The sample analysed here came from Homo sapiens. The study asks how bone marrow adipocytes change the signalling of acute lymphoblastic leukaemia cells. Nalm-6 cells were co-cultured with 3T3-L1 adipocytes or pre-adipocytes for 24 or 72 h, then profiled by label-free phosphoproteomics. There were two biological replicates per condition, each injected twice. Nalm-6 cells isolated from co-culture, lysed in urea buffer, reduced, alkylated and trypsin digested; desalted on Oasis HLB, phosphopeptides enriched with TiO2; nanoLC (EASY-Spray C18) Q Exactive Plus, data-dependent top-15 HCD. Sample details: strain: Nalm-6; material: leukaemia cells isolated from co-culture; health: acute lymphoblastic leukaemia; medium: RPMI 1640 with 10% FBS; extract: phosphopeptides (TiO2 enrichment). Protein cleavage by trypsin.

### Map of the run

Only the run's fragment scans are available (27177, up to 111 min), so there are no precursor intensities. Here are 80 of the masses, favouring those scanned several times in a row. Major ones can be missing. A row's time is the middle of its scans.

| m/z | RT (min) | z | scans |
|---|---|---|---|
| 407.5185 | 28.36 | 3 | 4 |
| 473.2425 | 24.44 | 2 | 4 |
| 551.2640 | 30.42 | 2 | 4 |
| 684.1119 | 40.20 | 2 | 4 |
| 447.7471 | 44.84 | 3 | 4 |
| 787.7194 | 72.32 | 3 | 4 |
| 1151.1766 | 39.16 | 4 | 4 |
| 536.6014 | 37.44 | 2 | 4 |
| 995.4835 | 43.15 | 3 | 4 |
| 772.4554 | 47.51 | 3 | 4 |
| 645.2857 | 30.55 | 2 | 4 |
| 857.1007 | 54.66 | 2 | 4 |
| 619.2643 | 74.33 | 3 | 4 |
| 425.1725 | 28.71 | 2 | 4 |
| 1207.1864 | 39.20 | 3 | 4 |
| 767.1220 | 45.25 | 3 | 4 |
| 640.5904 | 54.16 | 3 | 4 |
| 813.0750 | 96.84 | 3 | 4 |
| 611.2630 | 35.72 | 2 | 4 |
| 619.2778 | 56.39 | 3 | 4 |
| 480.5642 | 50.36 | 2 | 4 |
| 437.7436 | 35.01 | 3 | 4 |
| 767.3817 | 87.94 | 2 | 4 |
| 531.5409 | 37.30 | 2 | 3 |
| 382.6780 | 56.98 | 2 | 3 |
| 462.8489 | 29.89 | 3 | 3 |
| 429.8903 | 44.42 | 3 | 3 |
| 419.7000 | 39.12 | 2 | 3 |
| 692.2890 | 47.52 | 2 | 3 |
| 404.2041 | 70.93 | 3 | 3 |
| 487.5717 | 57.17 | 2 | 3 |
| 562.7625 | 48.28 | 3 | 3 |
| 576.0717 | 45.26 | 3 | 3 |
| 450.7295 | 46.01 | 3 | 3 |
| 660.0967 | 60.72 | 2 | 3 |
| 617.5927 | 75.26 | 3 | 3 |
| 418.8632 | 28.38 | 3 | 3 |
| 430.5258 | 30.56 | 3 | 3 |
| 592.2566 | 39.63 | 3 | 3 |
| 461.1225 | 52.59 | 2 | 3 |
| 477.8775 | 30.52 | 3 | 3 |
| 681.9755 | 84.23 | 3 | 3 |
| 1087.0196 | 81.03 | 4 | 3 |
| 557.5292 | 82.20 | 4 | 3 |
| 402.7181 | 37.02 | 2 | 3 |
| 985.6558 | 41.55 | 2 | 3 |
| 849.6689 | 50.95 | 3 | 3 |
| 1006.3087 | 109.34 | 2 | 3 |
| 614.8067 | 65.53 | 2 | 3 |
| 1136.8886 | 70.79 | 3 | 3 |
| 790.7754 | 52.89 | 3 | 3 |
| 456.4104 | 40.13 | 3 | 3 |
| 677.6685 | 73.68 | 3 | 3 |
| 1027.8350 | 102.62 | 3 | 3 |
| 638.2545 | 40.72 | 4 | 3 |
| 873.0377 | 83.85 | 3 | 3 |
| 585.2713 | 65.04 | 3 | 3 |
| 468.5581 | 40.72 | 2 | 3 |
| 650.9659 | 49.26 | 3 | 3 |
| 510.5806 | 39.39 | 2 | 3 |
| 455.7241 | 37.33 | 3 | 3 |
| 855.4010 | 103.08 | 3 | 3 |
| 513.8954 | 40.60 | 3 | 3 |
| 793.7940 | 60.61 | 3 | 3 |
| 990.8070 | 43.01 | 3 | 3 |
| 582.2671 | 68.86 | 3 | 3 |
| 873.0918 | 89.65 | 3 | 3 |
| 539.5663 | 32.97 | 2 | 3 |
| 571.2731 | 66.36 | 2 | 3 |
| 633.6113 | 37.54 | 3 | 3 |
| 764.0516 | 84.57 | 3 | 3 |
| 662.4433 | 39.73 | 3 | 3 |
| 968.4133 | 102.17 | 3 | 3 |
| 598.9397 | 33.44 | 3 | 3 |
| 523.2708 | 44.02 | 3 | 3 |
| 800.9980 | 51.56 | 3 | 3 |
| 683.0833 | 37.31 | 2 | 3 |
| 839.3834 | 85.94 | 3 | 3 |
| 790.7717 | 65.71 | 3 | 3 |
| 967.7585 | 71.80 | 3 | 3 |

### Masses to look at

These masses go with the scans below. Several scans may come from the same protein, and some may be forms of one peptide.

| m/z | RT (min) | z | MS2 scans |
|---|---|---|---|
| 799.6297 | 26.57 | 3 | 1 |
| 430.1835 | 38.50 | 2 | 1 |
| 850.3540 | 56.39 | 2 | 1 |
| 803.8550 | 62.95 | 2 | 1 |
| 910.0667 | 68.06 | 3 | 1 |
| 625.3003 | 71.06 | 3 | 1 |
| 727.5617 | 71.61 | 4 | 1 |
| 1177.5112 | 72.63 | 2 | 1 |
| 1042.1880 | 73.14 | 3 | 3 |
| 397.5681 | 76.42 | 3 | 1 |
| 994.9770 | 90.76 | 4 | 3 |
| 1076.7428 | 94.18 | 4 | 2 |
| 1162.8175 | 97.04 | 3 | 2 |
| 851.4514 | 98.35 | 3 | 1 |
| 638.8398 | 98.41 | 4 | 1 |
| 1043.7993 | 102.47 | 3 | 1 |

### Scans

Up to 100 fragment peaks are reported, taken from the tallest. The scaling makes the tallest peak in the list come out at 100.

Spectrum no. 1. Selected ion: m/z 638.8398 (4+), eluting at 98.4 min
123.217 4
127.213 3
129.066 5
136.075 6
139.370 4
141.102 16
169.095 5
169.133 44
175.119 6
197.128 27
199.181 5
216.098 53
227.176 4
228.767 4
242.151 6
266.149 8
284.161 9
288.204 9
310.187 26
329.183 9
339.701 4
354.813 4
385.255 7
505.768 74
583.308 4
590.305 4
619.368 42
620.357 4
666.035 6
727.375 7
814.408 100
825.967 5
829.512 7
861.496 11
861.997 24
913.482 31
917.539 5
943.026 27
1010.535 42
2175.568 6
Sequence: TNILQYASTRPPTLS(ph)PIPHIPR (confidence 0.70); or TNILQYASTRPPT(ph)LSPIPHIPR (confidence 0.10); or TNILQYAS(ph)TRPPTLSPIPHIPR (confidence 0.05)
Positional isomers that this scan does not fully resolve.
Source protein: Retinoblastoma-associated protein (RB1, P06400)
Ions assigned, taking the likeliest candidate: 136.075 [imm. Y]; 175.119 [y1]; 216.098 [b2]; 310.187 [y5(2+)]; 329.183 [b3]; 385.255 [y3]; 619.368 [y5]; 825.967 [y15-H3PO4(2+)]; 829.512 [y7]; 861.496 [y16-H3PO4(2+)]; 943.026 [y17-H3PO4(2+)]

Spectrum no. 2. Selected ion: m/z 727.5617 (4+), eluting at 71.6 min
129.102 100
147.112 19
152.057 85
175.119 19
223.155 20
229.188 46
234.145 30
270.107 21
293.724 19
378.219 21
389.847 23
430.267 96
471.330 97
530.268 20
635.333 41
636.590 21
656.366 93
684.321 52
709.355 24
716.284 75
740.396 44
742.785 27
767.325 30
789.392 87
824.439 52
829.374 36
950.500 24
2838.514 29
Sequence: NKQDDDLNC(cam)EPLS(ph)PHNIT(ph)PEPVSK (confidence 0.90)
Source protein: Activating transcription factor 7-interacting protein 1 (ATF7IP, Q6VMQ6)
Ions assigned: 129.102 [y1-H2O]; 147.112 [y1]; 234.145 [y2]; 430.267 [y4]; 656.366 [y6]; 684.321 [y12-H3PO4(2+)]; 716.284 [b6]; 789.392 [y14-H3PO4(2+)]; 829.374 [b7]

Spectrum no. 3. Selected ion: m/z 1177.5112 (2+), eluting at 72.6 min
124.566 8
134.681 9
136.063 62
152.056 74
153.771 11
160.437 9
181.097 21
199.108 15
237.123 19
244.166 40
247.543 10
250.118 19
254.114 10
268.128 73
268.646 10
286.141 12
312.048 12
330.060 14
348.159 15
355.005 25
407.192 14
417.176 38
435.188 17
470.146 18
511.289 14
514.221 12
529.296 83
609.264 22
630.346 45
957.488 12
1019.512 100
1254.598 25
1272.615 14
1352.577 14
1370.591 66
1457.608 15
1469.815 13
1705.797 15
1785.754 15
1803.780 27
Sequence: YTPTSPSYSPSS(ph)PEYTPTSPK (confidence 0.80); or YTPTSPSYSPS(ph)SPEYTPTSPK (confidence 0.05)
Positional isomers that this scan does not fully resolve.
Source protein: DNA-directed RNA polymerase II subunit RPB1 (POLR2A, P24928)
Ions assigned, taking the likeliest candidate: 237.123 [a2]; 244.166 [y2]; 268.128 [PTS-H2O internal]; 286.141 [PTS internal]; 348.159 [PSY internal]; 435.188 [SPSY internal]; 511.289 [y5-H2O]; 529.296 [y5]; 630.346 [y6]; 1019.512 [y9]; 1272.615 [y12-H3PO4]; 1352.577 [y12-H2O]; 1370.591 [y12]; 1457.608 [y13]

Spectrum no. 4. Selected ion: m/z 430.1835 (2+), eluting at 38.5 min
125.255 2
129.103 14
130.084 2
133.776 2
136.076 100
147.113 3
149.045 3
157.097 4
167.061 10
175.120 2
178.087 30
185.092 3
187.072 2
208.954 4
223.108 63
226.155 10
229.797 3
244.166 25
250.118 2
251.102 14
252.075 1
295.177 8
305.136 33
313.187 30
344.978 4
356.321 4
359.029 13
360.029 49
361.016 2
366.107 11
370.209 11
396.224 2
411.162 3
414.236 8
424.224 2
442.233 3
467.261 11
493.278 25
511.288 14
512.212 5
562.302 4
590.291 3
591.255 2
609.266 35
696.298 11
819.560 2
Sequence: YSPTS(ph)PK (confidence 0.99)
Source protein: DNA-directed RNA polymerase II subunit RPB1 (POLR2A, P24928)
Ions assigned: 129.103 [y1-H2O]; 136.076 [imm. Y]; 147.113 [y1]; 157.097 [SP-CO internal]; 185.092 [SP internal]; 223.108 [a2]; 226.155 [y2-H2O]; 244.166 [y2]; 251.102 [b2]; 305.136 [y5(2+)]; 313.187 [y3-H3PO4]; 366.107 [PTS(ph) internal]; 411.162 [y3]; 414.236 [y4-H3PO4]; 511.288 [y5-H3PO4]; 512.212 [y4]; 591.255 [y5-H2O]; 609.266 [y5]; 696.298 [y6]

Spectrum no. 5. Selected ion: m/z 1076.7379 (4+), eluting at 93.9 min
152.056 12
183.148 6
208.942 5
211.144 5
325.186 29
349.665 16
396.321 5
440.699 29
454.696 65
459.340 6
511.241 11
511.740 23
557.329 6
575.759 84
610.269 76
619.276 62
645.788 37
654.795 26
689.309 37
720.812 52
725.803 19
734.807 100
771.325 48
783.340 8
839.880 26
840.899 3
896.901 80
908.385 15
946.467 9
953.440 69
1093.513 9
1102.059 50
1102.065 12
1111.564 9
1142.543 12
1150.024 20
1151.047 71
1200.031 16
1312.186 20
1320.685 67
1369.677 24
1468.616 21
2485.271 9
Sequence: DREGPTDHLESAC(cam)PLNLPLQNNHTAADMYLS(ph)PVRS(ph)PK (confidence 0.50); or DREGPTDHLESAC(cam)PLNLPLQNNHTAADMY(ph)LSPVRS(ph)PK (confidence 0.15); or DREGPTDHLESAC(cam)PLNLPLQNNHTAADMY(ph)LS(ph)PVRSPK (confidence 0.10); or DREGPTDHLESAC(cam)PLNLPLQNNHT(ph)AADMYLSPVRS(ph)PK (confidence 0.05)
Positional isomers that this scan does not fully resolve.
Source protein: Retinoblastoma-associated protein (RB1, P06400)
Ions assigned, taking the likeliest candidate: 183.148 [PL-CO internal]; 211.144 [PL internal]; 325.186 [PLN internal]; 454.696 [b8(2+)]; 511.241 [b9(2+)]; 575.759 [b10(2+)]; 610.269 [b11-H2O(2+)]; 619.276 [b11(2+)]; 645.788 [b12-H2O(2+)]; 654.795 [b12(2+)]; 725.803 [b13-H2O(2+)]; 734.807 [b13(2+)]; 771.325 [b7]; 783.340 [b14(2+)]; 839.880 [b15(2+)]; 896.901 [b16(2+)]; 908.385 [b8]; 953.440 [b17(2+)]; 1151.047 [y20-H3PO4(2+)]; 1200.031 [y20(2+)]; 1369.677 [y24-H3PO4(2+)]; 1468.616 [b13]

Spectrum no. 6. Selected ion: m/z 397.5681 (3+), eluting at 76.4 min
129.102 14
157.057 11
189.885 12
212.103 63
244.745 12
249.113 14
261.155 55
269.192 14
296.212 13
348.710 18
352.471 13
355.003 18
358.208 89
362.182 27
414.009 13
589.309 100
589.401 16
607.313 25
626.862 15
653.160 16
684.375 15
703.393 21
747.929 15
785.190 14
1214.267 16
Sequence: ELHINLIPNK (confidence 0.80)
Source protein: Heat shock protein HSP 90-alpha (HSP90AA1, P07900) (or a close relative), if the peptide is right
Ions assigned: 129.102 [y1-H2O]; 212.103 [PN internal]; 261.155 [y2]; 358.208 [y3]; 362.182 [b3-H2O]; 589.309 [b5-H2O]; 607.313 [b5]

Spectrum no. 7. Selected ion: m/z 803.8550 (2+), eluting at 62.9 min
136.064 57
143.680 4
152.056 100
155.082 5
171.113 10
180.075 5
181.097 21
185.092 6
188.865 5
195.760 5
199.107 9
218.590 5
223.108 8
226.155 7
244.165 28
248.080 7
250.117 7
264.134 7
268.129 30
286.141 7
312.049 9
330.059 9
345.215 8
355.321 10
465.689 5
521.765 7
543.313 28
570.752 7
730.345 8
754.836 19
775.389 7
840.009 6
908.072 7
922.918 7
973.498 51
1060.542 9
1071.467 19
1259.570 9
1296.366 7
Sequence: YSPTSPTYS(ph)PTTPK (confidence 0.95)
Source protein: DNA-directed RNA polymerase II subunit RPB1 (POLR2A, P24928)
Ions assigned: 223.108 [a2]; 226.155 [y2-H2O]; 244.165 [y2]; 268.129 [SPT-H2O internal]; 286.141 [SPT internal]; 345.215 [y3]; 543.313 [y5]; 570.752 [y10-H2O(2+)]; 775.389 [y7-H3PO4]; 973.498 [y9-H3PO4]; 1060.542 [y10-H3PO4]; 1071.467 [y9]; 1259.570 [y11]

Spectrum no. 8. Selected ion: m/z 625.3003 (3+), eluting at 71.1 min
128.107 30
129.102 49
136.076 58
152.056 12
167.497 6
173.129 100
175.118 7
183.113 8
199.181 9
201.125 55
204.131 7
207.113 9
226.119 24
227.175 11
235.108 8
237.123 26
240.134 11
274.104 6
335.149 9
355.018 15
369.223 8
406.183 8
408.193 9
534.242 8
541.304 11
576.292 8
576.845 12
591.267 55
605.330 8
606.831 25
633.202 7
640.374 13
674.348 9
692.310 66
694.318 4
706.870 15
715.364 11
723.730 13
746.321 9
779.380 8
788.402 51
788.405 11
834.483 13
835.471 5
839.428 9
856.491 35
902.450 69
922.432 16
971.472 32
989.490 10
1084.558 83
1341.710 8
Sequence: VTYAEKLS(ph)PLTGQAC(cam)R (confidence 0.99)
Source protein: A-kinase anchor protein 11 (AKAP11, Q9UKA4)
Ions assigned: 136.076 [imm. Y]; 173.129 [a2]; 175.118 [y1]; 183.113 [b2-H2O]; 201.125 [b2]; 207.113 [YA-CO internal]; 235.108 [YA internal]; 335.149 [y2]; 406.183 [y3]; 534.242 [y4]; 591.267 [y5]; 606.831 [y11-H3PO4(2+)]; 674.348 [b6-H2O]; 692.310 [y6]; 706.870 [y13-H3PO4(2+)]; 788.402 [y14-H3PO4(2+)]; 788.405 [b7-NH3]; 902.450 [y8]; 971.472 [y9-H3PO4]; 1084.558 [y10-H3PO4]; 1341.710 [y12-H3PO4]

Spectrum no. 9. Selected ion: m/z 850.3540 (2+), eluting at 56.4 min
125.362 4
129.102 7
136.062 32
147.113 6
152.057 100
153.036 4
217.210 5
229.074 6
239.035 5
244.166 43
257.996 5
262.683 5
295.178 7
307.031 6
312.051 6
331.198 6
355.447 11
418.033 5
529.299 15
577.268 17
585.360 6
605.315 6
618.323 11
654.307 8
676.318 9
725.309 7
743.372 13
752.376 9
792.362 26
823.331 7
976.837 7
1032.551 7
Against scan 4, this peptide measures about 840.34 Da heavier. Shared peaks include that scan's y1 and y2. Moved by the same mass, divided by the ion's charge: scan 4's y5(2+) to 725.309 (y12(2+) here).
Sequence: YSPTS(ph)PKYS(ph)PTSPK (confidence 0.85); or YSPTS(ph)PKY(ph)SPTSPK (confidence 0.05)
Positional isomers that this scan does not fully resolve.
Source protein: DNA-directed RNA polymerase II subunit RPB1 (POLR2A, P24928)
Ions assigned, taking the likeliest candidate: 129.102 [y1-H2O]; 147.113 [y1]; 244.166 [y2]; 331.198 [y3]; 529.299 [y5]; 577.268 [y10-H3PO4(2+)]; 676.318 [y12-H3PO4(2+)]; 725.309 [y12(2+)]; 743.372 [b7-H3PO4]

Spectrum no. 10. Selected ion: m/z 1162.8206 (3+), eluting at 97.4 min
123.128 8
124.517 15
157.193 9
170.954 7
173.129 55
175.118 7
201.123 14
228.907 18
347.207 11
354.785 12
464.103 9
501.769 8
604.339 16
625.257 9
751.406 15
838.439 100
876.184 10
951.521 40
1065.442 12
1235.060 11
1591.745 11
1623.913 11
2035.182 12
Sequence: none found

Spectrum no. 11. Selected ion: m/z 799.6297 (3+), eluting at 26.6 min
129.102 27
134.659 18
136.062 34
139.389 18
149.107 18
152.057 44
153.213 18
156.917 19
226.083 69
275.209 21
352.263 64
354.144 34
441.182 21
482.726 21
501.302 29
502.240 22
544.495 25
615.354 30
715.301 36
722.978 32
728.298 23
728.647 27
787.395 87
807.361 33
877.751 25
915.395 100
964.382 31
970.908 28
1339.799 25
Sequence: ENQSEGKGS(ph)DS(ph)DSEGDNPEKK (confidence 0.35); or ENQS(ph)EGKGSDS(ph)DSEGDNPEKK (confidence 0.25); or ENQS(ph)EGKGS(ph)DSDSEGDNPEKK (confidence 0.20)
Positional isomers that this scan does not fully resolve.
Source protein: Vacuolar protein sorting-associated protein 4A (VPS4A, Q9UN37), if the peptide is right
Ions assigned, taking the likeliest candidate: 129.102 [y1-H2O]; 226.083 [b2-H2O]; 275.209 [y2]; 354.144 [b3-H2O]; 501.302 [y4]; 502.240 [y9(2+)]; 615.354 [y5]; 787.395 [y7]; 964.382 [y18-H3PO4(2+)]

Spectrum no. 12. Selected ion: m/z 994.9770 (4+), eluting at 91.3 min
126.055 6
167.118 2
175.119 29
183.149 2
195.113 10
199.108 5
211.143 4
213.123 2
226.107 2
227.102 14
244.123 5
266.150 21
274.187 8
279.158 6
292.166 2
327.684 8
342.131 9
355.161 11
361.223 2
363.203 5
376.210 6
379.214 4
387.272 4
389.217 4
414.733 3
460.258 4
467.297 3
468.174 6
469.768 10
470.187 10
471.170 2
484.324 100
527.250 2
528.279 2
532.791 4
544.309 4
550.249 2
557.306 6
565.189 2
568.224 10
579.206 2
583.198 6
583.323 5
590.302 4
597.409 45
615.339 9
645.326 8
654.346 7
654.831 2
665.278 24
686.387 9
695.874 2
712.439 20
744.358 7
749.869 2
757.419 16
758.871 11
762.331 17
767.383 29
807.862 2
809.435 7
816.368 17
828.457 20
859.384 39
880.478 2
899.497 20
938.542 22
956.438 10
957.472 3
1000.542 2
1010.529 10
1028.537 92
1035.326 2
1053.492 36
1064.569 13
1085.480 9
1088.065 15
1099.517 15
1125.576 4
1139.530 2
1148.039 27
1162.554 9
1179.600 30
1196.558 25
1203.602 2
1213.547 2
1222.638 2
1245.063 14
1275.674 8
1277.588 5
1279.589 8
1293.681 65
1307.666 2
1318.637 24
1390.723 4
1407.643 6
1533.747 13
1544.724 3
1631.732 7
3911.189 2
Sequence: KTAATAAAAAAEPPAPPPPPPPEEDPEQDS(ph)GPEDLPLVR (confidence 0.99)
Source protein: Retinoblastoma-associated protein (RB1, P06400)
Ions assigned: 167.118 [PP-CO internal]; 175.119 [y1]; 183.149 [LP-CO internal]; 195.113 [PP internal]; 199.108 [EP-CO internal]; 211.143 [LP internal]; 213.123 [b2-NH3]; 227.102 [EP internal]; 266.150 [PPA internal]; 274.187 [y2]; 292.166 [PPP internal]; 342.131 [EDP internal]; 355.161 [PEQ internal]; 363.203 [PPAP internal]; 379.214 [b9(2+)]; 387.272 [y3]; 389.217 [PPPP internal]; 414.733 [b10(2+)]; 460.258 [PPAPP internal]; 467.297 [y4-NH3]; 469.768 [y8(2+)]; 470.187 [DPEQ internal]; 471.170 [PEED internal]; 484.324 [y4]; 532.791 [y10-H3PO4(2+)]; 544.309 [b6]; 550.249 [PPPEE internal]; 557.306 [PPAPPP internal]; 568.224 [PPEED internal]; 583.323 [PPPPPP internal]; 590.302 [y11-H3PO4(2+)]; 597.409 [y5]; 615.339 [b7]; 665.278 [PPPEED internal]; 686.387 [b8]; 695.874 [b16(2+)]; 712.439 [y6]; 757.419 [b9]; 767.383 [y14-H3PO4(2+)]; 807.862 [y14-NH3(2+)]; 816.368 [y14(2+)]; 828.457 [b10]; 899.497 [b11]; 938.542 [y8]; 1000.542 [a12]; 1010.529 [b12-H2O]; 1028.537 [b12]; 1064.569 [y10-H3PO4]; 1099.517 [y20-H3PO4(2+)]; 1125.576 [b13]; 1148.039 [y21-H3PO4(2+)]; 1162.554 [y10]; 1179.600 [y11-H3PO4]; 1196.558 [y22-H3PO4(2+)]; 1222.638 [b14]; 1275.674 [b15-H2O]; 1277.588 [y11]; 1293.681 [b15]; 1307.666 [y12-H3PO4]; 1390.723 [b16]; 1533.747 [y14-H3PO4]; 1631.732 [y14]

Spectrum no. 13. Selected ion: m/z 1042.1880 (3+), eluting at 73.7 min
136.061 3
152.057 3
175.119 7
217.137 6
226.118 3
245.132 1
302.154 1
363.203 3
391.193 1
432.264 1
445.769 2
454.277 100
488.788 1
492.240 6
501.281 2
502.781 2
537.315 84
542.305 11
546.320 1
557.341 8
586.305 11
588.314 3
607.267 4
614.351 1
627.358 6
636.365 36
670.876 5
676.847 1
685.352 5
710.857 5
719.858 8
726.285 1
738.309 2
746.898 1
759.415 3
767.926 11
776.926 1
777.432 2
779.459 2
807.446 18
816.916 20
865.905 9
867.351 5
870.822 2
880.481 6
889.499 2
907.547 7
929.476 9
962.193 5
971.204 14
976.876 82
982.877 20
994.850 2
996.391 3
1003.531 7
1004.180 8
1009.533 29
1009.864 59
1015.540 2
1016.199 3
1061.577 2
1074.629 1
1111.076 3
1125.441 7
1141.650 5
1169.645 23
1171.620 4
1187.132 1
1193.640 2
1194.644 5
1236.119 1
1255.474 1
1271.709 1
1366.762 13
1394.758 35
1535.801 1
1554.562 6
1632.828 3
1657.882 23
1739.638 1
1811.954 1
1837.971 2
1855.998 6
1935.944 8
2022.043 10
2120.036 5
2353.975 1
Sequence: AATAARPPAPPPAPQPPS(ph)PTPS(ph)PPRPTLAR (confidence 0.90)
Source protein: Proline-rich AKT1 substrate 1 (AKT1S1, Q96B36)
Ions assigned: 175.119 [y1]; 226.118 [b3-H2O]; 363.203 [PPAP internal]; 445.769 [y8-NH3(2+)]; 454.277 [y8(2+)]; 488.788 [y9-H3PO4(2+)]; 501.281 [b11(2+)]; 537.315 [y10-H3PO4(2+)]; 542.305 [b6]; 557.341 [y5]; 586.305 [y10(2+)]; 588.314 [PPPAPQ internal]; 636.365 [y12-H3PO4(2+)]; 676.847 [y12-NH3(2+)]; 685.352 [y12(2+)]; 719.858 [y13-H3PO4(2+)]; 807.446 [b9]; 816.916 [y15-H3PO4(2+)]; 865.905 [y15(2+)]; 907.547 [y8]; 929.476 [y17-H3PO4(2+)]; 1009.533 [prec-H3PO4(3+)]; 1009.864 [prec-H3PO4(3+) iso1]; 1141.650 [a13]; 1169.645 [b13]; 1366.762 [a15]; 1394.758 [b15]; 1632.828 [y15-H3PO4]; 1657.882 [b18-H3PO4]; 1855.998 [b20-H3PO4]; 1935.944 [b20-H2O]; 2120.036 [b22-H3PO4]

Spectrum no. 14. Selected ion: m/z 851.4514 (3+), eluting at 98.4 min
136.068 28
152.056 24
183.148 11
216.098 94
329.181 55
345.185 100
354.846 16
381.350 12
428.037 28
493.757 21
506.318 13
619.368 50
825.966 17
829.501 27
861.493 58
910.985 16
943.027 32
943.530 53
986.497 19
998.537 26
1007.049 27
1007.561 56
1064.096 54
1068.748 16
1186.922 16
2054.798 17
Sequence: TNILQYASTRPPTLS(ph)PIPHIPR (confidence 0.75); or TNILQYASTRPPT(ph)LSPIPHIPR (confidence 0.05); or TNILQYAS(ph)TRPPTLSPIPHIPR (confidence 0.05)
Positional isomers that this scan does not fully resolve.
Source protein: Retinoblastoma-associated protein (RB1, P06400)
Ions assigned, taking the likeliest candidate: 216.098 [b2]; 329.181 [b3]; 506.318 [y9-H3PO4(2+)]; 619.368 [y5]; 825.966 [y15-H3PO4(2+)]; 829.501 [y7]; 861.493 [y16-H3PO4(2+)]; 943.027 [y17-H3PO4(2+)]; 943.530 [y17-H3PO4(2+) iso1]; 1007.049 [y18-H3PO4(2+)]

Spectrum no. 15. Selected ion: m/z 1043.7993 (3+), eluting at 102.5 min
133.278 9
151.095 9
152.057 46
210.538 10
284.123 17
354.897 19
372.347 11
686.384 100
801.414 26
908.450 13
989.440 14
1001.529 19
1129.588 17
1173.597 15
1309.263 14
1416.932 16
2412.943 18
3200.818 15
Sequence: DPAMSSVTLT(ph)PPTS(ph)PEEVQTVDPQSVQK at M+1 (confidence 0.20); or DPAMSS(ph)VTLTPPTS(ph)PEEVQTVDPQSVQK at M+1 (confidence 0.10); or DPAMS(ph)SVTLTPPTS(ph)PEEVQTVDPQSVQK at M+1 (confidence 0.05)
Positional isomers that this scan does not fully resolve.
Source protein: Mediator of RNA polymerase II transcription subunit 13 (MED13, Q9UHV7), if the peptide is right
Ions assigned, taking the likeliest candidate: 284.123 [b3]; 686.384 [y6]; 801.414 [y7]; 1001.529 [y9]; 1129.588 [y10]

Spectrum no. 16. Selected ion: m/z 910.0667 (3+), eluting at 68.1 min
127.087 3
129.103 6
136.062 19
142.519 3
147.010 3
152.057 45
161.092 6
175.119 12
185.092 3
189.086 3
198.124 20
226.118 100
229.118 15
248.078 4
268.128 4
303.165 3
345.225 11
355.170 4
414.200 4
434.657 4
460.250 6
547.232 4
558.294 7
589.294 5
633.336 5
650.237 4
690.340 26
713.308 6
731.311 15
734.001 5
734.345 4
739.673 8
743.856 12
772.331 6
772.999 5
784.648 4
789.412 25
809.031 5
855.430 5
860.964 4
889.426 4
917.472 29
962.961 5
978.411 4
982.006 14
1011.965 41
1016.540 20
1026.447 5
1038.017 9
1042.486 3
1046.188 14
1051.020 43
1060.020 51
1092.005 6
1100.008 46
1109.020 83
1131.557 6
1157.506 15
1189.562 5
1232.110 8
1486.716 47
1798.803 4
Sequence: STPQPPS(ph)GKTT(ph)PNSGDVQVTEDAVR (confidence 0.75); or STPQPPS(ph)GKT(ph)TPNSGDVQVTEDAVR (confidence 0.10); or STPQPPSGKT(ph)T(ph)PNSGDVQVTEDAVR (confidence 0.10)
Positional isomers that this scan does not fully resolve.
Source protein: General transcription factor IIF subunit 1 (GTF2F1, P35269)
Ions assigned, taking the likeliest candidate: 161.092 [a2]; 175.119 [y1]; 189.086 [b2]; 268.128 [b3-H2O]; 345.225 [y3]; 414.200 [b4]; 460.250 [y4]; 589.294 [y5]; 690.340 [y6]; 734.345 [b8-H3PO4]; 743.856 [y14(2+)]; 789.412 [y7]; 917.472 [y8]; 1011.965 [y19-H3PO4(2+)]; 1016.540 [y9]; 1109.020 [y21-H3PO4(2+)]; 1131.557 [y10]; 1486.716 [y14]

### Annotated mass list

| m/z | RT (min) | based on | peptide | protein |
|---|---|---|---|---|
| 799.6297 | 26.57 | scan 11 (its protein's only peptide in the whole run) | ENQSEGKGS(ph)DS(ph)DSEGDNPEKK (only a guess) | VPS4A, if the peptide is right (rests on one peptide) |
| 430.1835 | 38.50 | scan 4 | YSPTS(ph)PK | POLR2A |
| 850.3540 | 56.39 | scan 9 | YSPTS(ph)PKYS(ph)PTSPK (site uncertain) | POLR2A |
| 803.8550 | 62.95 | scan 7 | YSPTSPTYS(ph)PTTPK | POLR2A |
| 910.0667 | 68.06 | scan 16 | STPQPPS(ph)GKTT(ph)PNSGDVQVTEDAVR (site uncertain) | GTF2F1 |
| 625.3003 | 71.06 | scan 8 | VTYAEKLS(ph)PLTGQAC(cam)R | AKAP11 |
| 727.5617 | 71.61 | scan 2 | NKQDDDLNC(cam)EPLS(ph)PHNIT(ph)PEPVSK | ATF7IP |
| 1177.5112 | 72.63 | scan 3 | YTPTSPSYSPSS(ph)PEYTPTSPK (site uncertain) | POLR2A |
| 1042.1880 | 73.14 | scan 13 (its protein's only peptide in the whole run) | AATAARPPAPPPAPQPPS(ph)PTPS(ph)PPRPTLAR | AKT1S1 (rests on one peptide) |
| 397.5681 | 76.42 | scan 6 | ELHINLIPNK (uncertain) | HSP90AA1 (or a close relative), if the peptide is right |
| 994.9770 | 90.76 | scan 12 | KTAATAAAAAAEPPAPPPPPPPEEDPEQDS(ph)GPEDLPLVR | RB1 |
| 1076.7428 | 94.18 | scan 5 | DREGPTDHLESAC(cam)PLNLPLQNNHTAADMYLS(ph)PVRS(ph)PK (site uncertain) | RB1 |
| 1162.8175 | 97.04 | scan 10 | no label | - |
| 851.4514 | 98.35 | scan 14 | TNILQYASTRPPTLS(ph)PIPHIPR (site uncertain) | RB1 |
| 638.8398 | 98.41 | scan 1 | TNILQYASTRPPTLS(ph)PIPHIPR (site uncertain) | RB1 |
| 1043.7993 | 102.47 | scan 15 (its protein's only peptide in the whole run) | DPAMSSVTLT(ph)PPTS(ph)PEEVQTVDPQSVQK at M+1 (only a guess) | MED13, if the peptide is right (rests on one peptide) |

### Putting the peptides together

- Scans 1, 5, 12 and 14: 3 peptides of Retinoblastoma-associated protein (RB1, P06400). These scans cover residues 8-46, 578-614 and 766-787 of its 928 residues.
- Scans 3, 4, 7 and 9: 4 peptides of DNA-directed RNA polymerase II subunit RPB1 (POLR2A, P24928). These scans cover residues 1839-1887 of its 1970 residues.